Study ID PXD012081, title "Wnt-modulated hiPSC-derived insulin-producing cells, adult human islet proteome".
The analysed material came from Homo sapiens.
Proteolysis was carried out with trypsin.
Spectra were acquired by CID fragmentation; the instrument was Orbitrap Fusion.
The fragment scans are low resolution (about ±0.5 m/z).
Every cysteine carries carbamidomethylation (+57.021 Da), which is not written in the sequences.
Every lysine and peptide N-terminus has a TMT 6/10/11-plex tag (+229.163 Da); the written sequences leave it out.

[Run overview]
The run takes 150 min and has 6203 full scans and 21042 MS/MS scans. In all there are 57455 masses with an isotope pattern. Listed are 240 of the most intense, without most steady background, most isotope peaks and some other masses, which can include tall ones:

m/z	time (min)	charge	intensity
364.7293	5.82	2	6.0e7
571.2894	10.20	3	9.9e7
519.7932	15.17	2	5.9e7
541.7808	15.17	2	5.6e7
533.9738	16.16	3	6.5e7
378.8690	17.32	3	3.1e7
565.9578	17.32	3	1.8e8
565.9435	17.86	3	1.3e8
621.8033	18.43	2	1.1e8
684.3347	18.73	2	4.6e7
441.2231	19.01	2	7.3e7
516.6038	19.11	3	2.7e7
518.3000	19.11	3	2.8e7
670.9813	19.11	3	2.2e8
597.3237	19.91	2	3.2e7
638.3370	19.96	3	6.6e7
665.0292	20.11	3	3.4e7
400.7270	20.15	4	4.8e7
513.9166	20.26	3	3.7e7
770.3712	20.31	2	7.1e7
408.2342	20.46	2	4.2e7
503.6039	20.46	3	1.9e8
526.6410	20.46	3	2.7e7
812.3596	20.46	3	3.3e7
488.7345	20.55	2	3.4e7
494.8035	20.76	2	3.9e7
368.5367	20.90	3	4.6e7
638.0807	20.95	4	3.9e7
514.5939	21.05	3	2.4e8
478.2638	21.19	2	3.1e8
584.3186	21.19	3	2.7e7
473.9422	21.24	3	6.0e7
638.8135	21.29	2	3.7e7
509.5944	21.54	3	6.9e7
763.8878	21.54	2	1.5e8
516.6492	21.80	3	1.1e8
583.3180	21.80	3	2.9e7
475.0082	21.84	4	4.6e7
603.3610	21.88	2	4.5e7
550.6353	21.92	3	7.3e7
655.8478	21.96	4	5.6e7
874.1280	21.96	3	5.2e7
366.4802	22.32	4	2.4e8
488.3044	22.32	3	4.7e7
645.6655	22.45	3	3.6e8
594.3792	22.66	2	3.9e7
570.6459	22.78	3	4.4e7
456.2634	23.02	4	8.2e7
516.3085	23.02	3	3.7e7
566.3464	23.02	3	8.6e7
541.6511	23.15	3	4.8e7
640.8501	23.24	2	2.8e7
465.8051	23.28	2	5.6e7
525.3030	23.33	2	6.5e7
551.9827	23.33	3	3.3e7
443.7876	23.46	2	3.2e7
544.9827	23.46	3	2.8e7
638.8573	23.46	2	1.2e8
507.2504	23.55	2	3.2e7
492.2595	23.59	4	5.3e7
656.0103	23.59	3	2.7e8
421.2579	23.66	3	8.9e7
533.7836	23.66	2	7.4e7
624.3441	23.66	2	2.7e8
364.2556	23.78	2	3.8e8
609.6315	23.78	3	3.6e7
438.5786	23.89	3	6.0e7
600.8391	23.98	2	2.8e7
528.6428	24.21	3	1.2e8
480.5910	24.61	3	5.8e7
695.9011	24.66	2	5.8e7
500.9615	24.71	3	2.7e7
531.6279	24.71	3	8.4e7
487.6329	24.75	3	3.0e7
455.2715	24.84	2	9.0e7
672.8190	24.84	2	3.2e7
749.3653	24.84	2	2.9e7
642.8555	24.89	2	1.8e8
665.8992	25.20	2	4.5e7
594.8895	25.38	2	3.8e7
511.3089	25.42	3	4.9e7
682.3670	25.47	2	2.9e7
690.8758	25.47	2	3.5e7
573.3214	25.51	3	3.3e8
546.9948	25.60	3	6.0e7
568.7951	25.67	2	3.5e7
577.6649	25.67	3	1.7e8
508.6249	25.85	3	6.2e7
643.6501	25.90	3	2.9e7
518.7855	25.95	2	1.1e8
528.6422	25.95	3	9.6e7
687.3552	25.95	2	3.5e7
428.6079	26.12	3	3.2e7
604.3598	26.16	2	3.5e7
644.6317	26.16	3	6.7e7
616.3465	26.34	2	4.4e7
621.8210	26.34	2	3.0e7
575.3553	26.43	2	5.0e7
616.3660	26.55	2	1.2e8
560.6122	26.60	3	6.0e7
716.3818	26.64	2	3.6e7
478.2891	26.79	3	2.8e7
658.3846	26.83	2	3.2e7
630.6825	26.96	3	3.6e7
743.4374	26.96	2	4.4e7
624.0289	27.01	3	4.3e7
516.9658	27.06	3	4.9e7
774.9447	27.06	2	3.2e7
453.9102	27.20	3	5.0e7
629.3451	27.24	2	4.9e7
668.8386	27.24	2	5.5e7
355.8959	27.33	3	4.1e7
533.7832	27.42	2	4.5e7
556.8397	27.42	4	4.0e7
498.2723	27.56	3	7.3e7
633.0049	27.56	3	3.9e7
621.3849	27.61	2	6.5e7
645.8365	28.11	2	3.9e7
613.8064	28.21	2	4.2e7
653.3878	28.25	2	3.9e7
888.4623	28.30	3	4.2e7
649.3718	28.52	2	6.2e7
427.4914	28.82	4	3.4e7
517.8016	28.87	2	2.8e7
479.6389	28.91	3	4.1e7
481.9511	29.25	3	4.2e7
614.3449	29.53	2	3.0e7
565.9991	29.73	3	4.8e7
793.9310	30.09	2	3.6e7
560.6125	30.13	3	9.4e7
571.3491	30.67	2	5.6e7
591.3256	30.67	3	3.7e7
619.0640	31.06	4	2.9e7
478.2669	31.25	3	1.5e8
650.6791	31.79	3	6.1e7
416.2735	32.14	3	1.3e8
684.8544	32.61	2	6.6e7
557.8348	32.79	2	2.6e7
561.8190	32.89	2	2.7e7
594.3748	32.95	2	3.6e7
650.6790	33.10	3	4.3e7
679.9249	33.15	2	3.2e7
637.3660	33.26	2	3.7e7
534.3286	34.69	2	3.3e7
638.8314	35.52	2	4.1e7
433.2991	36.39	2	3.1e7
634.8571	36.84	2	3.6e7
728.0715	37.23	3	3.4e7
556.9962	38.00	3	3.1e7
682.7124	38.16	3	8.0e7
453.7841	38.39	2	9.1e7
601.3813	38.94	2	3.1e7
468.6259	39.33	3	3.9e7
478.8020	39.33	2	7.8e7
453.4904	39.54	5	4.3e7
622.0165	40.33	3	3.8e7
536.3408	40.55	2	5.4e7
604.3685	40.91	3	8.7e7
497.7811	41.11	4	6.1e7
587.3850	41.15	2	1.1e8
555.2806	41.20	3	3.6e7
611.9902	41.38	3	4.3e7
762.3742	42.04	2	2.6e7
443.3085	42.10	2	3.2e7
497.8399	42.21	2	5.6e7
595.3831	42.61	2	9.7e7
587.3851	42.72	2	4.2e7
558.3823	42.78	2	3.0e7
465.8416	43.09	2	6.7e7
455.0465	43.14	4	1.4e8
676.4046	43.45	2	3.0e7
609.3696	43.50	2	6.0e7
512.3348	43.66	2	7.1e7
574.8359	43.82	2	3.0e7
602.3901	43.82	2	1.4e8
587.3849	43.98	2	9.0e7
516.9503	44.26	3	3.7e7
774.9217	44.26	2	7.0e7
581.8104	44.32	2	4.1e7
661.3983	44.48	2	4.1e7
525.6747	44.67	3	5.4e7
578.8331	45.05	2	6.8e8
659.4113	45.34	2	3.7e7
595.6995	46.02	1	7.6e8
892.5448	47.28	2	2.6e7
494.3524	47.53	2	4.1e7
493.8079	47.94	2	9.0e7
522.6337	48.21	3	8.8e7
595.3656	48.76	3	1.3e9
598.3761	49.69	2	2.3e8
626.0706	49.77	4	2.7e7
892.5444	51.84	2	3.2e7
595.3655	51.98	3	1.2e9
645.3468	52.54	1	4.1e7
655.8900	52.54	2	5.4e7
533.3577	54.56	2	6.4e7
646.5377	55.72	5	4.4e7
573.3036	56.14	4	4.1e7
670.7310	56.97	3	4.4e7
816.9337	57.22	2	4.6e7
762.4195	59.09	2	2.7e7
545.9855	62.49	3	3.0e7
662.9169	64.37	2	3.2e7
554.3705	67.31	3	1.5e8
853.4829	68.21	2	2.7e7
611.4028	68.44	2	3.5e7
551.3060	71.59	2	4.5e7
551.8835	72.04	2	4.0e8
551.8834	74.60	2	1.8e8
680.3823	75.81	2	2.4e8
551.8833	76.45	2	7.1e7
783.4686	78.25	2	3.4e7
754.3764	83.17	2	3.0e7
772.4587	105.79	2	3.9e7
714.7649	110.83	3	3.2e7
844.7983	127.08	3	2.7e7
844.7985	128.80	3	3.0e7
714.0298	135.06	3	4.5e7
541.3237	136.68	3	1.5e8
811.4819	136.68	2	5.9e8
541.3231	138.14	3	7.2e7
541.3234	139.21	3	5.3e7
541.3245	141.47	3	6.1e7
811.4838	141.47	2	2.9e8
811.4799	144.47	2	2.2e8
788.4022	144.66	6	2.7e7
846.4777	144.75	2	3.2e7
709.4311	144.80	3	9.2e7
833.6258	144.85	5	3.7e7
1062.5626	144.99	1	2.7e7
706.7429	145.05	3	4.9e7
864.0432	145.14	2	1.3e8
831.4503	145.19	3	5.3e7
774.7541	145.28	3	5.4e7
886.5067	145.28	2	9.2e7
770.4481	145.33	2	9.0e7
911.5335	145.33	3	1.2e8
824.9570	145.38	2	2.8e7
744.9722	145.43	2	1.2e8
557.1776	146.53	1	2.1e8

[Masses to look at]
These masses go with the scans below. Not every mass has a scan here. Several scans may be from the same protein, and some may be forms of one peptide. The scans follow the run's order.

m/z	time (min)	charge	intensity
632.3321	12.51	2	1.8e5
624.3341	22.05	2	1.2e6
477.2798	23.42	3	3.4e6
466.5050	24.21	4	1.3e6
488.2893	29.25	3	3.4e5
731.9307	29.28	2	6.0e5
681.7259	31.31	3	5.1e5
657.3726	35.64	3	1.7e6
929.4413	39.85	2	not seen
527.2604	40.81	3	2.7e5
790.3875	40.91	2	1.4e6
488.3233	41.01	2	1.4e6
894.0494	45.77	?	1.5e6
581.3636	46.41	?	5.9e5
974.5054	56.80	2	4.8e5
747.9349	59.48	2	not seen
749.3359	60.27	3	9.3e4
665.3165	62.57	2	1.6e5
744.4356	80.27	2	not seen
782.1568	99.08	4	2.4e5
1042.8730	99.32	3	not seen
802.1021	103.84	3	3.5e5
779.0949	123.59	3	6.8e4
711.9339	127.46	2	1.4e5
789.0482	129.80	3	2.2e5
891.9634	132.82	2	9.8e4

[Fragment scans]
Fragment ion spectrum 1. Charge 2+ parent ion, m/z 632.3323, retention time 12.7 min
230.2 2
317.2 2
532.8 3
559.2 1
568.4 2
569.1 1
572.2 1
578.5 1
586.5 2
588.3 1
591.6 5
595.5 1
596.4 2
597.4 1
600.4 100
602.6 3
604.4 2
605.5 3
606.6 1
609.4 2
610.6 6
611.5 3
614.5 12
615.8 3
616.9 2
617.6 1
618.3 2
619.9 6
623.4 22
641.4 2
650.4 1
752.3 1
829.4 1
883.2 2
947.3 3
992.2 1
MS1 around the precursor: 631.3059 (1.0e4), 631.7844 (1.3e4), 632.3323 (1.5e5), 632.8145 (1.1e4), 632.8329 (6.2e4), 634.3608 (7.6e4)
Fragment annotation: 317.2 b1 | 623.4 parent-18(2+) | 947.3 y8
Leading candidate: SPGTQEM(+15.99)LR, 90%

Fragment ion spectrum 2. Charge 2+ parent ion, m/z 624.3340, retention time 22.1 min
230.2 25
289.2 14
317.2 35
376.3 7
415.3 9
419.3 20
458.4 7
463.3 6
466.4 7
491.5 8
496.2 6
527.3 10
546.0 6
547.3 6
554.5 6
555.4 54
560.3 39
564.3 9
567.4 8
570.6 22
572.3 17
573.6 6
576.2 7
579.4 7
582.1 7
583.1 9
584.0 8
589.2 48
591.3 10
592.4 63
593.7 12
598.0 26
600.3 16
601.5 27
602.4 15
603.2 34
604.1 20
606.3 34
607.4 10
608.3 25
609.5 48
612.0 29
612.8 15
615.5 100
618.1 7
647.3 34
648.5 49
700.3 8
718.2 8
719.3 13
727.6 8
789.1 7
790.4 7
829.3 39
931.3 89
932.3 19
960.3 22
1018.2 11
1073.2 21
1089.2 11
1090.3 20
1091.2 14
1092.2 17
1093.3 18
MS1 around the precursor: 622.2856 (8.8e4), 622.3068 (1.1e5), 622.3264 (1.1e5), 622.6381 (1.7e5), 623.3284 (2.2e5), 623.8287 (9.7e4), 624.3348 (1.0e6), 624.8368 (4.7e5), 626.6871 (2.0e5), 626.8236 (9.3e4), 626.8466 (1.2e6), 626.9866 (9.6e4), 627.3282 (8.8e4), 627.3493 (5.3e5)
Fragment annotation: 289.2 a1 | 317.2 b1 | 419.3 y3 | 466.4 y8(2+) | 572.3 b4 | 615.5 parent-18(2+) | 700.3 b5 | 829.3 b6 | 931.3 y8 | 932.3 y8 isotope | 960.3 b7 | 1073.2 b8
Leading candidate: SPGTQEMLR, 98%

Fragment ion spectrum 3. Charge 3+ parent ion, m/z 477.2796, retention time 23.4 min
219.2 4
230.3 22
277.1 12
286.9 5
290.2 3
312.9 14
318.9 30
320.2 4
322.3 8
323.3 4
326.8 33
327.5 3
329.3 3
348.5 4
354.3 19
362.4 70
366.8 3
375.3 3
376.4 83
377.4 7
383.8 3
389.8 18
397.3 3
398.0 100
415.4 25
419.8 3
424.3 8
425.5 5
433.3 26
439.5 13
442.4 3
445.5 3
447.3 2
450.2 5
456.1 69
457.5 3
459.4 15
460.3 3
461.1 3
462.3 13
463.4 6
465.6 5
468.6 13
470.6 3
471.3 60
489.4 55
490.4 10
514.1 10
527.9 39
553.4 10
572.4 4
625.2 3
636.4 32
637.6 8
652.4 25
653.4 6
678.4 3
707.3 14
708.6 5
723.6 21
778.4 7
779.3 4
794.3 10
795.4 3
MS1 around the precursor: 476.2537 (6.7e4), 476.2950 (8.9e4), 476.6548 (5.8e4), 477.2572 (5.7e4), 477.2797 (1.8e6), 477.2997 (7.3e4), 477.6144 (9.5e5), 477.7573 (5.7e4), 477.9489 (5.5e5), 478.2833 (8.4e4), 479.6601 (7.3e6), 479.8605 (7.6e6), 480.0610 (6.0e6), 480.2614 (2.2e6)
Fragment annotation: 277.1 b3(2+) | 318.9 y3(2+) | 326.8 b4(2+) | 354.3 y4(2+) | 362.4 b5(2+) | 376.4 y1 | 377.4 y1 isotope | 389.8 y5(2+) | 398.0 b6(2+) | 424.3 b2 | 439.5 y6(2+) | 462.3 b7-18(2+) | 489.4 y2 | 490.4 y2 isotope | 527.9 b8(2+) | 553.4 b3 | 572.4 y8(2+) | 636.4 y3 | 637.6 y3 isotope | 652.4 b4 | 653.4 b4 isotope | 707.3 y4 | 794.3 b6 | 795.4 b6 isotope
Leading candidate: GHEVAAM(+15.99)LK, 99%

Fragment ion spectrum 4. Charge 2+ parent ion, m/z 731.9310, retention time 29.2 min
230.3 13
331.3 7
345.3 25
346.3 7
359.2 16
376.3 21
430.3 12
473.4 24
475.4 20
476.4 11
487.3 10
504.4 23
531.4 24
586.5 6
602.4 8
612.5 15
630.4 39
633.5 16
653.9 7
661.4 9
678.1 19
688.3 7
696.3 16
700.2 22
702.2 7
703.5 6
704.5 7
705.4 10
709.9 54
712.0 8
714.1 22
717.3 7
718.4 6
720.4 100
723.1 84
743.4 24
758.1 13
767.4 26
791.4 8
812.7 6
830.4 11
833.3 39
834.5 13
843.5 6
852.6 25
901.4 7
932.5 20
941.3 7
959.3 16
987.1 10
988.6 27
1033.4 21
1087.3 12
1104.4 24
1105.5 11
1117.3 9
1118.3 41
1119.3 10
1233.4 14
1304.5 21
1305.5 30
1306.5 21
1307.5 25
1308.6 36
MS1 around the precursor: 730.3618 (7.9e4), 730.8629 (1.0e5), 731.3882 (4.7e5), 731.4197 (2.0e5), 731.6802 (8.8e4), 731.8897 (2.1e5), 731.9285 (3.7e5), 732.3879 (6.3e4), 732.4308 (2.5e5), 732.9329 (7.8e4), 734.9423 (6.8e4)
Fragment annotation: 331.3 a1 | 359.2 b1 | 376.3 y1 | 430.3 b2 | 487.3 y2-17 | 504.4 y2 | 531.4 b3 | 602.4 a4 | 612.5 b4-18 | 630.4 b4 | 633.5 y3 | 703.5 y4-17 | 720.4 y4 | 723.1 parent-18(2+) | 743.4 b5 | 830.4 b6 | 932.5 y6
Leading candidate: EATVISEQK, 99%

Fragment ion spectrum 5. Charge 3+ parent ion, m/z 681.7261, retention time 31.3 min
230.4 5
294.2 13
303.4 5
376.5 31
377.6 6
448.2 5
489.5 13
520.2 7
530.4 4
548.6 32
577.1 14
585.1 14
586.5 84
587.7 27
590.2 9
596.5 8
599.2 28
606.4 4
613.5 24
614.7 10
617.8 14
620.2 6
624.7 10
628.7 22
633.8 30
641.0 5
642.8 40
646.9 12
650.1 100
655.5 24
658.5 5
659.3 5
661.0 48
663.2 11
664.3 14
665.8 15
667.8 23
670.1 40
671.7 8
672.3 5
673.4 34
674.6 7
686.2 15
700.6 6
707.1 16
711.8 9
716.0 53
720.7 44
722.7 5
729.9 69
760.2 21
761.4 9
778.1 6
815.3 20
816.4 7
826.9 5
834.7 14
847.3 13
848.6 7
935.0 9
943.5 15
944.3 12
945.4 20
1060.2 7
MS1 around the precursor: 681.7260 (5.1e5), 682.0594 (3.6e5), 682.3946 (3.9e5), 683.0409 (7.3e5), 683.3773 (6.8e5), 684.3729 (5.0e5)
Fragment annotation: 376.5 y1 | 377.6 y1 isotope | 489.5 y2 | 520.2 b8(2+) | 548.6 b9(2+) | 586.5 y3 | 587.7 y3 isotope | 596.5 b3-17 | 599.2 b10(2+) | 613.5 b3 | 614.7 b3 isotope | 642.8 b11(2+) | 655.5 y4-18 | 658.5 y12-18(2+) | 667.8 y12(2+) | 673.4 y4 | 686.2 b12(2+) | 707.1 y13-18(2+) | 716.0 y13(2+) | 720.7 b13-18(2+) | 729.9 b13(2+) | 778.1 b14(2+) | 834.7 b15(2+) | 847.3 y6
Leading candidate: RINPPSSGGTSSSPIK, 99%

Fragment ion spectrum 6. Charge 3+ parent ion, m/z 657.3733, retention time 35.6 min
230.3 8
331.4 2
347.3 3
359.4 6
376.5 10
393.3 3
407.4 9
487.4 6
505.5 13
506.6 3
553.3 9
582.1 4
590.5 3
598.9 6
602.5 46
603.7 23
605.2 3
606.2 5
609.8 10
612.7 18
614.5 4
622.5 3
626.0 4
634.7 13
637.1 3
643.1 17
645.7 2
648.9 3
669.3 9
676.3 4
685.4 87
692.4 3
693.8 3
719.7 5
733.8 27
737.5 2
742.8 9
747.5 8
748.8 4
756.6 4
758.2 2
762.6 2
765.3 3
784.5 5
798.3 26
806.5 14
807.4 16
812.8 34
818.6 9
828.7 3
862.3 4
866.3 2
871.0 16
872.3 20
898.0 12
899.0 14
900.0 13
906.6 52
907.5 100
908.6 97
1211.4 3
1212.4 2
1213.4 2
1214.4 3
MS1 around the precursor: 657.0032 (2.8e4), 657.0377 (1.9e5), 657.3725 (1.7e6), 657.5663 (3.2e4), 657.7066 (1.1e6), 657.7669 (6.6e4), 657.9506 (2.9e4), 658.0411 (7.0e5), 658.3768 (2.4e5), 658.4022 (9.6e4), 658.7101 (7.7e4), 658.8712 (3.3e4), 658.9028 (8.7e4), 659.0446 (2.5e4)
Fragment annotation: 331.4 a1 | 376.5 y1 | 505.5 y2 | 506.6 y2 isotope | 553.3 y5(2+) | 602.5 b3 | 612.7 b6(2+) | 634.7 y3 | 669.3 b7(2+) | 733.8 b8(2+) or y8-18(2+) | 742.8 y8(2+) | 747.5 y4 or b4-18 | 798.3 b9(2+) | 806.5 y9(2+)
Leading candidate: EQDYTKLEEK, 99%

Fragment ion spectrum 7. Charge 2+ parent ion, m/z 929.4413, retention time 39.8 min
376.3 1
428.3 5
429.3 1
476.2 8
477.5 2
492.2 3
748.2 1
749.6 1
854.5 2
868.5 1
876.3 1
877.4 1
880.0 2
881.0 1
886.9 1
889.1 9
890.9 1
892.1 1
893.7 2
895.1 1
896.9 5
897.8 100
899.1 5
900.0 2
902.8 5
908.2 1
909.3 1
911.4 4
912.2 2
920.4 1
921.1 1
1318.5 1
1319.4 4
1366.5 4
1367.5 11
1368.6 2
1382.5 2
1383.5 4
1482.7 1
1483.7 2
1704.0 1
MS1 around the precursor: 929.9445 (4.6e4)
Fragment annotation: 476.2 b2 | 1382.5 y9
Leading candidate: MDPNFM(+15.99)ENEEK, 60% or M(+15.99)DPNFMENEEK, 30%
Positional isomers that this scan does not fully resolve.

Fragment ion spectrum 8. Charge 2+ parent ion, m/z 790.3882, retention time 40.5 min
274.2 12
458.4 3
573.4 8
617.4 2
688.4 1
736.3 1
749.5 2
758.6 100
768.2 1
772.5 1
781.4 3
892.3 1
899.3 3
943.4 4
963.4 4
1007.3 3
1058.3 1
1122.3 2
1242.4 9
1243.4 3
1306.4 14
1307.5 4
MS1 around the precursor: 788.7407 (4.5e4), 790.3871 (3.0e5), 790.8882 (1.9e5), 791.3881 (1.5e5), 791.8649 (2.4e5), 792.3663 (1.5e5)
Fragment annotation: 274.2 y2 | 458.4 b2 | 573.4 b3 | 617.4 y5 | 688.4 y6 | 781.4 parent-18(2+) | 892.3 b6 | 963.4 b7 | 1007.3 y9 | 1306.4 b10 | 1307.5 b10 isotope
Leading candidate: IDDM(+15.99)TAAPMDVR, 90%

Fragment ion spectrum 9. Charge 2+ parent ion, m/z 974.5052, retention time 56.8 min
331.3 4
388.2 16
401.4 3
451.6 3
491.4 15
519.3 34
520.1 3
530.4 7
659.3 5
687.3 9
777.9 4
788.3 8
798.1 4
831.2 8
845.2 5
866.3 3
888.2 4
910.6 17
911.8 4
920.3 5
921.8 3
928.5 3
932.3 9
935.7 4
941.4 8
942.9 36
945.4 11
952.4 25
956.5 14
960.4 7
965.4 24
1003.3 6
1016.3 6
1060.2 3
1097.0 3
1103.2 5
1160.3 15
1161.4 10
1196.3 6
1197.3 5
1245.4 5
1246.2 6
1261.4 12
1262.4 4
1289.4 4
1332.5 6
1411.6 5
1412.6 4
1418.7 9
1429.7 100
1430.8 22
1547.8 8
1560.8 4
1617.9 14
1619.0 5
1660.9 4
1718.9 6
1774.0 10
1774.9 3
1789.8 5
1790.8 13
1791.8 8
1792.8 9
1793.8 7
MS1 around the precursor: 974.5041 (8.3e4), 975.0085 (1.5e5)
Fragment annotation: 331.3 b1 | 388.2 b2 | 401.4 y3 | 491.4 a3 | 519.3 b3 | 530.4 y4 | 687.3 b5 | 788.3 b6 | 845.2 b7 | 928.5 y8-17 | 932.3 b8 | 945.4 y8 | 965.4 parent-18(2+) | 1016.3 y9 | 1160.3 y11 | 1261.4 y12 | 1262.4 y12 isotope | 1289.4 b12 | 1332.5 y13 | 1411.6 y14-18 | 1418.7 b13 | 1429.7 y14 | 1430.8 y14 isotope | 1547.8 b14 | 1560.8 y15 | 1617.9 y16 | 1619.0 y16 isotope | 1660.9 b15 | 1774.0 b16 | 1774.9 b16 isotope
Leading candidate: TGMPATGSAGTQEELLR, 99%

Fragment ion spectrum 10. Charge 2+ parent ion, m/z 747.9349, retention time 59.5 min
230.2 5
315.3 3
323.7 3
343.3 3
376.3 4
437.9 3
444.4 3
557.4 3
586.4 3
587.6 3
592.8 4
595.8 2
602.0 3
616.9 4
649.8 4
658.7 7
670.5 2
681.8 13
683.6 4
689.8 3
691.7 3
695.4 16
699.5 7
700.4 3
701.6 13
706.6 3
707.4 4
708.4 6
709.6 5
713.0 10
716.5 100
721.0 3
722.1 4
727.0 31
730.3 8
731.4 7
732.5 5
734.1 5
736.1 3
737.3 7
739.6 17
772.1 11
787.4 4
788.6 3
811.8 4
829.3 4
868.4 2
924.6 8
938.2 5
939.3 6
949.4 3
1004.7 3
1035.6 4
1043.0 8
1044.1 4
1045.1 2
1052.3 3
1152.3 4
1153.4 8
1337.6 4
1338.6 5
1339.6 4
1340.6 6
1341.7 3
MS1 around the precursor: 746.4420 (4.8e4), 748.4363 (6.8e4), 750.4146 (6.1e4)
Fragment annotation: 315.3 a1 | 343.3 b1 | 376.3 y1 | 444.4 b2 | 557.4 b3 | 708.4 y4 | 787.4 b5
Leading candidate: ITITESNMK, 90%

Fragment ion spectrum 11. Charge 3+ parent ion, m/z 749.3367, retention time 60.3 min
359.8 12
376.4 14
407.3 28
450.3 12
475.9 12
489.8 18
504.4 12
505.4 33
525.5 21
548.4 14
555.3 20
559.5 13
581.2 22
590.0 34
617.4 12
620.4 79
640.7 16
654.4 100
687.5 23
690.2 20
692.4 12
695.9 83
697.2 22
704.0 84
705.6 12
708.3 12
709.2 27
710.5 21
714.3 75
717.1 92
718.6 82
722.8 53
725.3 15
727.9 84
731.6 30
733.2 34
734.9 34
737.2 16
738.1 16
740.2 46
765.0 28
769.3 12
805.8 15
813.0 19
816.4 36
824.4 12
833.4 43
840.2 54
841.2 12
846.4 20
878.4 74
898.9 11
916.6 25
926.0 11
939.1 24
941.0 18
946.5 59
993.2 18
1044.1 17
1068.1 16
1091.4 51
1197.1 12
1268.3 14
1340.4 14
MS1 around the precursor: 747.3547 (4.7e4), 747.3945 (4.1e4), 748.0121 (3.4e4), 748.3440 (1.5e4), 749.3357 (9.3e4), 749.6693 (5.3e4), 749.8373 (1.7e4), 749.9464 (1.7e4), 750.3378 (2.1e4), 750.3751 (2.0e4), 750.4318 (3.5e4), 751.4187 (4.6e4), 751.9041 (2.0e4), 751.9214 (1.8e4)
Fragment annotation: 359.8 b4(2+) | 450.3 y3 | 489.8 b6(2+) | 555.3 b3 | 581.2 y4 | 590.0 b8(2+) | 654.4 b9(2+) | 704.0 b10(2+) | 709.2 y5 | 718.6 b4 | 765.0 y12(2+) | 769.3 b11(2+) | 824.4 b12-18(2+) | 833.4 b12(2+) | 840.2 y6 | 841.2 y6 isotope | 846.4 y13(2+) | 898.9 b13(2+) | 939.1 y7
Leading candidate: TSHYPYAEEVMQMCDR, 99%

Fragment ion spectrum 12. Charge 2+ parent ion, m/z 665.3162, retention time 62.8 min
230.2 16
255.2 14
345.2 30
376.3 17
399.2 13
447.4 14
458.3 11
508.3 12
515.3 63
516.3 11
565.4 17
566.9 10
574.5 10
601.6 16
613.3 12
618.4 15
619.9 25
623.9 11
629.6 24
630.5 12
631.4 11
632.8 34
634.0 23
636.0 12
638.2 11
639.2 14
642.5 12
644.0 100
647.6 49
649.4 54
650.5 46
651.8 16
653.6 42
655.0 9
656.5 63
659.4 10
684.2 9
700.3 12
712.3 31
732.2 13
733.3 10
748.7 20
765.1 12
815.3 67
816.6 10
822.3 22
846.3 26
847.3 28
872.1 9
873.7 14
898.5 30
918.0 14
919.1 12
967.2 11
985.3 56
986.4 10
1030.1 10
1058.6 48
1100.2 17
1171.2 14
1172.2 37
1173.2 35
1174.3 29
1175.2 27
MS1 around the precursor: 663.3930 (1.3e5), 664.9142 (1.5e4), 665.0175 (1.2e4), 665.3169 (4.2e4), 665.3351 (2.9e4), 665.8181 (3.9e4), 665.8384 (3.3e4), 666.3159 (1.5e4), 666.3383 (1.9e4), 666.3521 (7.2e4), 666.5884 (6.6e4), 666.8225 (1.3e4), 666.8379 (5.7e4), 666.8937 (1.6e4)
Fragment annotation: 255.2 y2-17 | 345.2 b1 | 508.3 b2 | 565.4 b3 | 618.4 y4 | 656.5 parent-18(2+) | 712.3 b4 | 765.1 y5 | 822.3 y6 | 898.5 b5 | 985.3 y7 | 986.4 y7 isotope | 1058.6 b6
Leading candidate: DYGFWCPR, 99%

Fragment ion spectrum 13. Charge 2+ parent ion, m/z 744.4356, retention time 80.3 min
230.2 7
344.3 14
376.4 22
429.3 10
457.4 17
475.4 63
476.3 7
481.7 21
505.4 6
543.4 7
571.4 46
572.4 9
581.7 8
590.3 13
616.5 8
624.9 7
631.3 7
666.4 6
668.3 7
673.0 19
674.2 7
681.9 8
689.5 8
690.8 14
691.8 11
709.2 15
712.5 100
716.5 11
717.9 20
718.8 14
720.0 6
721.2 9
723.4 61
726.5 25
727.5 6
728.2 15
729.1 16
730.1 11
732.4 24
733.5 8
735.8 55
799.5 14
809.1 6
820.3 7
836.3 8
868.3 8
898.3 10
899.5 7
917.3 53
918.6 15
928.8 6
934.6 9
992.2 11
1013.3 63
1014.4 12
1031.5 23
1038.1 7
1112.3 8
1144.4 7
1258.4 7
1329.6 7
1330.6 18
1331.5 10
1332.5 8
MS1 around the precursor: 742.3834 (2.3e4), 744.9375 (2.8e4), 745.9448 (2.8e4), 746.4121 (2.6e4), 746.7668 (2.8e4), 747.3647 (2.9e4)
Fragment annotation: 344.3 b1 | 376.4 y1 | 429.3 a2 | 457.4 b2 | 475.4 y2 | 476.3 y2 isotope | 543.4 a3 | 571.4 b3 | 572.4 b3 isotope | 590.3 y3 | 689.5 y4 | 735.8 parent-18(2+) | 799.5 b5 | 1031.5 y7
Leading candidate: NLNPMVDVK, 99%

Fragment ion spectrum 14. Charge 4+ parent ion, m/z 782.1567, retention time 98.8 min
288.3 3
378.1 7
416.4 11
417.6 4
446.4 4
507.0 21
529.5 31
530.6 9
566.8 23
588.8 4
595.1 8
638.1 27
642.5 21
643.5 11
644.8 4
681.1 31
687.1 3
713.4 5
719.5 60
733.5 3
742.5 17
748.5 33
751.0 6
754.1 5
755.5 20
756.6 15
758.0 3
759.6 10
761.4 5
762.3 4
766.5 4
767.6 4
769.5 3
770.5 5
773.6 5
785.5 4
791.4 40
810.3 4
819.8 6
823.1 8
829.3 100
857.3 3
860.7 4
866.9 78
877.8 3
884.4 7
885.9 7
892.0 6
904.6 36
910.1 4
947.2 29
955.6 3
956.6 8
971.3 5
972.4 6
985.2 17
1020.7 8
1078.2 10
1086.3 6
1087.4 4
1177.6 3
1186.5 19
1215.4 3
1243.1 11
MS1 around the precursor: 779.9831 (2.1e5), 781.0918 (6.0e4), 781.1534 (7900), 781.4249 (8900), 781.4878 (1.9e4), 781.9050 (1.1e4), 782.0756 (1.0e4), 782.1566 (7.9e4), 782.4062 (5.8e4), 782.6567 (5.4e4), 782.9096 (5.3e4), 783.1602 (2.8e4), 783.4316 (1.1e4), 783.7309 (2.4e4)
Fragment annotation: 288.3 y2 | 416.4 y3 | 417.6 y3 isotope | 446.4 b2 | 529.5 y4 | 530.6 y4 isotope | 566.8 b6(2+) | 638.1 b13(3+) | 642.5 y5 | 643.5 y5 isotope | 681.1 b14(3+) | 719.5 b15(3+) | 755.5 y6 | 759.6 b10(2+) | 791.4 b17(3+) | 810.3 b11(2+) | 860.7 b4 | 866.9 b19(3+) | 947.2 b13-18(2+) or b21(3+) | 1020.7 b14(2+) | 1078.2 b15(2+) | 1186.5 b17(2+) | 1243.1 b18(2+)
Leading candidate: TDKGRDPSSDTYEEDSELLLQIR, 99%

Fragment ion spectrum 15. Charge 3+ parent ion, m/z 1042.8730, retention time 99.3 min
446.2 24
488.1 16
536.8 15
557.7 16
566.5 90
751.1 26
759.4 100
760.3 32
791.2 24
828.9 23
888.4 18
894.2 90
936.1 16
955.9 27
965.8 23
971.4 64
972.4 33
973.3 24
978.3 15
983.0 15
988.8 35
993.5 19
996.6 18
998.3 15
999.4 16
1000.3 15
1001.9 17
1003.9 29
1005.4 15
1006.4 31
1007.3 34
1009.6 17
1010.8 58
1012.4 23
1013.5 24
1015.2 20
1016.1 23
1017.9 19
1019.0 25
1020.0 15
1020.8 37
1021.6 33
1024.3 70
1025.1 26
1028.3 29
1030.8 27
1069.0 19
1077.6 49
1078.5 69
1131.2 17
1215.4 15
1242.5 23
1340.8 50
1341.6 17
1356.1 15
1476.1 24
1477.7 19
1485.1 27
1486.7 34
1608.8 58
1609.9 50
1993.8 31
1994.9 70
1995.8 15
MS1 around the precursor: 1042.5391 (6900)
Fragment annotation: 446.2 b2 | 566.5 b6(2+) | 759.4 b10(2+) | 791.2 b17(3+) | 828.9 b18(3+) | 894.2 y21(3+) | 955.9 b13(2+) | 971.4 y8 | 972.4 y8 isotope | 998.3 y17(2+) | 1020.8 b14(2+) | 1069.0 b15-18(2+) | 1078.5 b15(2+) | 1215.4 y10 | 1242.5 b18(2+) | 1340.8 y21(2+) | 1356.1 b20(2+) | 1476.1 b22(2+) | 1608.8 y13 | 1609.9 y13 isotope | 1994.9 y17 | 1995.8 y17 isotope
Leading candidate: TDKGRDPSSDTYEEDSELLLQIR via the M+1 peak, 90%

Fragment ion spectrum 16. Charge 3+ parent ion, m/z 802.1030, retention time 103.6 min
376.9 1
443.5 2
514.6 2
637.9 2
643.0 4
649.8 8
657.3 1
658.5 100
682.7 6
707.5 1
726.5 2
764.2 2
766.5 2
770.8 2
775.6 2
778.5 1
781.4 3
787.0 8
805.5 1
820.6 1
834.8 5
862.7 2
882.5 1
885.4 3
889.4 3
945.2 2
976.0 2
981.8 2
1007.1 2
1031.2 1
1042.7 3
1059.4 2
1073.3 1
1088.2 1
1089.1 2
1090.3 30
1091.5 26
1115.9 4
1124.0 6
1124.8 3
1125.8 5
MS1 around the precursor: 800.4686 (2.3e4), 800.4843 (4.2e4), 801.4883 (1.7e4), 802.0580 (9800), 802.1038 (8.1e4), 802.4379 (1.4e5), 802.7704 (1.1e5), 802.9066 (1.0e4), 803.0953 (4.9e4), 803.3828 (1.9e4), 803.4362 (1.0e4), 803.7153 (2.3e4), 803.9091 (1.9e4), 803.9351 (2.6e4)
Fragment annotation: 726.5 y6 | 862.7 b6 | 981.8 y17(2+) | 1059.4 b17(2+) | 1115.9 b18(2+)
Leading candidate: NVAQYGLDPATRYPNLNLR, 99%

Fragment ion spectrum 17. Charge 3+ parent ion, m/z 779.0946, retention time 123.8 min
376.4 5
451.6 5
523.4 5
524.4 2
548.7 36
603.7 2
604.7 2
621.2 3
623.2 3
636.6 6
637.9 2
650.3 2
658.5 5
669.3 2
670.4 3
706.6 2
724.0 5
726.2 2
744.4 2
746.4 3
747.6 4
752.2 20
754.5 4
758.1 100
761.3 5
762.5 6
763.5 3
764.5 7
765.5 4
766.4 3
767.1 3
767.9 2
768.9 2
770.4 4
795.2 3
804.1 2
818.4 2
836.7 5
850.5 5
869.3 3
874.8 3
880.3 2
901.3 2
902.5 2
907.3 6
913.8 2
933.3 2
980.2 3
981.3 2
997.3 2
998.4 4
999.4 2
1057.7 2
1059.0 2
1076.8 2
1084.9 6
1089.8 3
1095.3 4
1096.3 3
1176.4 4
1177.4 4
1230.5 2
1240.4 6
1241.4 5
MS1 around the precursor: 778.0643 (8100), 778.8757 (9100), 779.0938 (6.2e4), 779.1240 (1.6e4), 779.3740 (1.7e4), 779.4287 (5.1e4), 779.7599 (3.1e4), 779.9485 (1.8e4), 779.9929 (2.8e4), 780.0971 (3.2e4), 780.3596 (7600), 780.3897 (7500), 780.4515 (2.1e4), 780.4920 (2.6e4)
Fragment annotation: 376.4 y1 | 523.4 y2 | 524.4 y2 isotope | 548.7 y7(2+) | 623.2 b3 | 752.2 b4-18 | 764.5 y4 | 770.4 b4 | 850.5 b12(2+)
Leading candidate: M(+15.99)VFFVQNEPPHQIFK, 99%

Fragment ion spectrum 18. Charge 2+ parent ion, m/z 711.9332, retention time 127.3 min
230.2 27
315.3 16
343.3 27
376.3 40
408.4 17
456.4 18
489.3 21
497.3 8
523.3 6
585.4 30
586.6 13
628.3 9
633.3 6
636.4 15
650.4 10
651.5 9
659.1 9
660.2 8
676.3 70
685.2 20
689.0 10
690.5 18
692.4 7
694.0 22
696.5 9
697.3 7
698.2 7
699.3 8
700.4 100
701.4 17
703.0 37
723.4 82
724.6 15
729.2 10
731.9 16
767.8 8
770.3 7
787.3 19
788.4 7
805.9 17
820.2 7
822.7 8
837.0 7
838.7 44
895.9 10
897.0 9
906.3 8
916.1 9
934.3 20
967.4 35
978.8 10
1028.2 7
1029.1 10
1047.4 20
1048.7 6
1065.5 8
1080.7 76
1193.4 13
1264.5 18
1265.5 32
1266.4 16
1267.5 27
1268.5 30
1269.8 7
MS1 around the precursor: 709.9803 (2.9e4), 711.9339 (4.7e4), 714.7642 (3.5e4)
Fragment annotation: 315.3 a1 | 343.3 b1 | 376.3 y1 | 456.4 b2 | 489.3 y2 | 585.4 b3 | 586.6 b3 isotope | 636.4 y3 | 700.4 b4 | 701.4 b4 isotope | 703.0 parent-18(2+) | 723.4 y4 | 770.3 b5-17 | 787.3 b5 | 788.4 b5 isotope | 838.7 y5 | 934.3 b6 | 967.4 y6 | 1080.7 y7
Leading candidate: ILEDSFLK, 99%

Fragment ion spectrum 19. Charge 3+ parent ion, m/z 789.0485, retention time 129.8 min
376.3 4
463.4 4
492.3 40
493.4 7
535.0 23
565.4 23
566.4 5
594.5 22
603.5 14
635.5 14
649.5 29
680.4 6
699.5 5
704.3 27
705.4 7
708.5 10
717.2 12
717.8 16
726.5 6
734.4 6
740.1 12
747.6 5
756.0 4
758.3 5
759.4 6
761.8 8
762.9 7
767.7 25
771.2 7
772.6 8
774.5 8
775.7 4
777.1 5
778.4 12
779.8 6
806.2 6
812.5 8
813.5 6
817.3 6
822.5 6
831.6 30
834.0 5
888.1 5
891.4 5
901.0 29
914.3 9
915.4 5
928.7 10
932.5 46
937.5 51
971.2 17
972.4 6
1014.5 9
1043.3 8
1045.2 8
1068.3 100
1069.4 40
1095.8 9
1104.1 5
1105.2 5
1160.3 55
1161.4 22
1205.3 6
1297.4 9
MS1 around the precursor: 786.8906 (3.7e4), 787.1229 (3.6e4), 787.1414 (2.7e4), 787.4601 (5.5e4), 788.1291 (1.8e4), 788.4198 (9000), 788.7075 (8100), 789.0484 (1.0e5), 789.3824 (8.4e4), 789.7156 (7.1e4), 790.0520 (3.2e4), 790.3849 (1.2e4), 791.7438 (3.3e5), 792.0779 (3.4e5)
Fragment annotation: 492.3 b2 | 493.4 b2 isotope | 535.0 y9(2+) | 565.4 y4 | 566.4 y4 isotope | 603.5 y10(2+) | 649.5 b9(2+) | 680.4 y5 | 704.3 b4 | 705.4 b4 isotope | 717.2 y12(2+) or b11-18(2+) | 726.5 b11(2+) | 817.3 b5 | 831.6 y14(2+) | 901.0 b14(2+) | 914.3 y7 | 915.4 y7 isotope | 932.5 b6 | 937.5 y16(2+) | 971.2 y8 | 972.4 y8 isotope | 1014.5 b16(2+) | 1068.3 y9 | 1069.4 y9 isotope | 1095.8 b17(2+) | 1160.3 b8 | 1161.4 b8 isotope | 1297.4 b9
Leading candidate: FDPDLDLDHPGFSDQVYR, 99%

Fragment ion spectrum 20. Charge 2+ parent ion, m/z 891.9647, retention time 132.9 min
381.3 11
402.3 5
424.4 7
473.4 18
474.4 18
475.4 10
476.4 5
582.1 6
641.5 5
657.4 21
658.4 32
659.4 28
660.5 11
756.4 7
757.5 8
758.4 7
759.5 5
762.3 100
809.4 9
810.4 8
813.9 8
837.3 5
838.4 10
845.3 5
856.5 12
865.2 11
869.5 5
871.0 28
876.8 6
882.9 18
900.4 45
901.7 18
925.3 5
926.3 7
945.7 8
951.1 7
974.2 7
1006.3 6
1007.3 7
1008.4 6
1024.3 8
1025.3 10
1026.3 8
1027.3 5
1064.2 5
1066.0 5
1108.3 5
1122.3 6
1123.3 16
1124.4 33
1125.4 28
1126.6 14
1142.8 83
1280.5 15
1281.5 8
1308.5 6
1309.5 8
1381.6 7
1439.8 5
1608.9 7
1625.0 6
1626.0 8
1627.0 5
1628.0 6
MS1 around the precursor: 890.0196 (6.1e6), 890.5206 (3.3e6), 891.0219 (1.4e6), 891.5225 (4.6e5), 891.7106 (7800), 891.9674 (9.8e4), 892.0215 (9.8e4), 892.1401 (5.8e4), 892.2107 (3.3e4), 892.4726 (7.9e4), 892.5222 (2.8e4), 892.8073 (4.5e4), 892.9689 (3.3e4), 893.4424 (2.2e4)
Fragment annotation: 402.3 b2 | 473.4 y8(2+) | 657.4 b4-18 | 838.4 b5 | 882.9 parent-18(2+) | 945.7 y8 | 1381.6 y11 | 1608.9 b12
Leading candidate: GDLCYLLTSQIDR, 90%

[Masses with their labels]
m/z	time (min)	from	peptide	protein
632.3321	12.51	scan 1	SPGTQEM(+15.99)LR	POLR1A
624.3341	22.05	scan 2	SPGTQEMLR	POLR1A
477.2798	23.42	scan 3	GHEVAAM(+15.99)LK	KIAA0319L
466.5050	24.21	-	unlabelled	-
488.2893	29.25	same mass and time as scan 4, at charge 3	EATVISEQK	SRFBP1
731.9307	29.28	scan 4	EATVISEQK	SRFBP1
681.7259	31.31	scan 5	RINPPSSGGTSSSPIK	POU2F1
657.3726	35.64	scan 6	EQDYTKLEEK	EEA1
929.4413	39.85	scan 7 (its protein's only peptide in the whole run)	MDPNFM(+15.99)ENEEK (site uncertain)	CWC22 (rests on one peptide)
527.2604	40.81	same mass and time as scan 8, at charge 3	IDDM(+15.99)TAAPMDVR	RPA2
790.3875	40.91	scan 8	IDDM(+15.99)TAAPMDVR	RPA2
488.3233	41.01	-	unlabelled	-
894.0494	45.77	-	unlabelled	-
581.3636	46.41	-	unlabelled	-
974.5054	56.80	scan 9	TGMPATGSAGTQEELLR	MICAL1
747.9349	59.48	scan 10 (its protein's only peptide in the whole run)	ITITESNMK	WEE1 (rests on one peptide)
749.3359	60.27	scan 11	TSHYPYAEEVMQMCDR	GUSB
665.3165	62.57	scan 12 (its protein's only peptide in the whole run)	DYGFWCPR	FZD3 (rests on one peptide)
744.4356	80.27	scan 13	NLNPMVDVK	SAE1
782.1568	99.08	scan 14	TDKGRDPSSDTYEEDSELLLQIR	SAE1
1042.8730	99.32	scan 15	TDKGRDPSSDTYEEDSELLLQIR via the M+1 peak	SAE1
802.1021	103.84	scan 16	NVAQYGLDPATRYPNLNLR	MICAL1
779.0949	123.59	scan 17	M(+15.99)VFFVQNEPPHQIFK	KIAA0319L
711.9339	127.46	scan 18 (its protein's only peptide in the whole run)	ILEDSFLK	ZHX2 (rests on one peptide)
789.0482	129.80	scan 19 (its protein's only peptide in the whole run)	FDPDLDLDHPGFSDQVYR	TH (rests on one peptide)
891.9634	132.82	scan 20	GDLCYLLTSQIDR	SMCR8

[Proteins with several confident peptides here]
- Scans 3 and 17: 2 peptides of Dyslexia-associated protein KIAA0319-like protein (KIAA0319L, Q8IZA0). These scans cover residues 841-864 of its 1049 residues.
- Scans 9 and 16: 2 peptides of [F-actin]-monooxygenase MICAL1 (MICAL1, Q8TDZ2). These scans cover residues 454-472 and 500-516 of its 1067 residues.
- Scans 13, 14 and 15: 2 peptides of SUMO-activating enzyme subunit 1 (SAE1, Q9UBE0). These scans cover residues 101-109 and 251-273 of its 346 residues.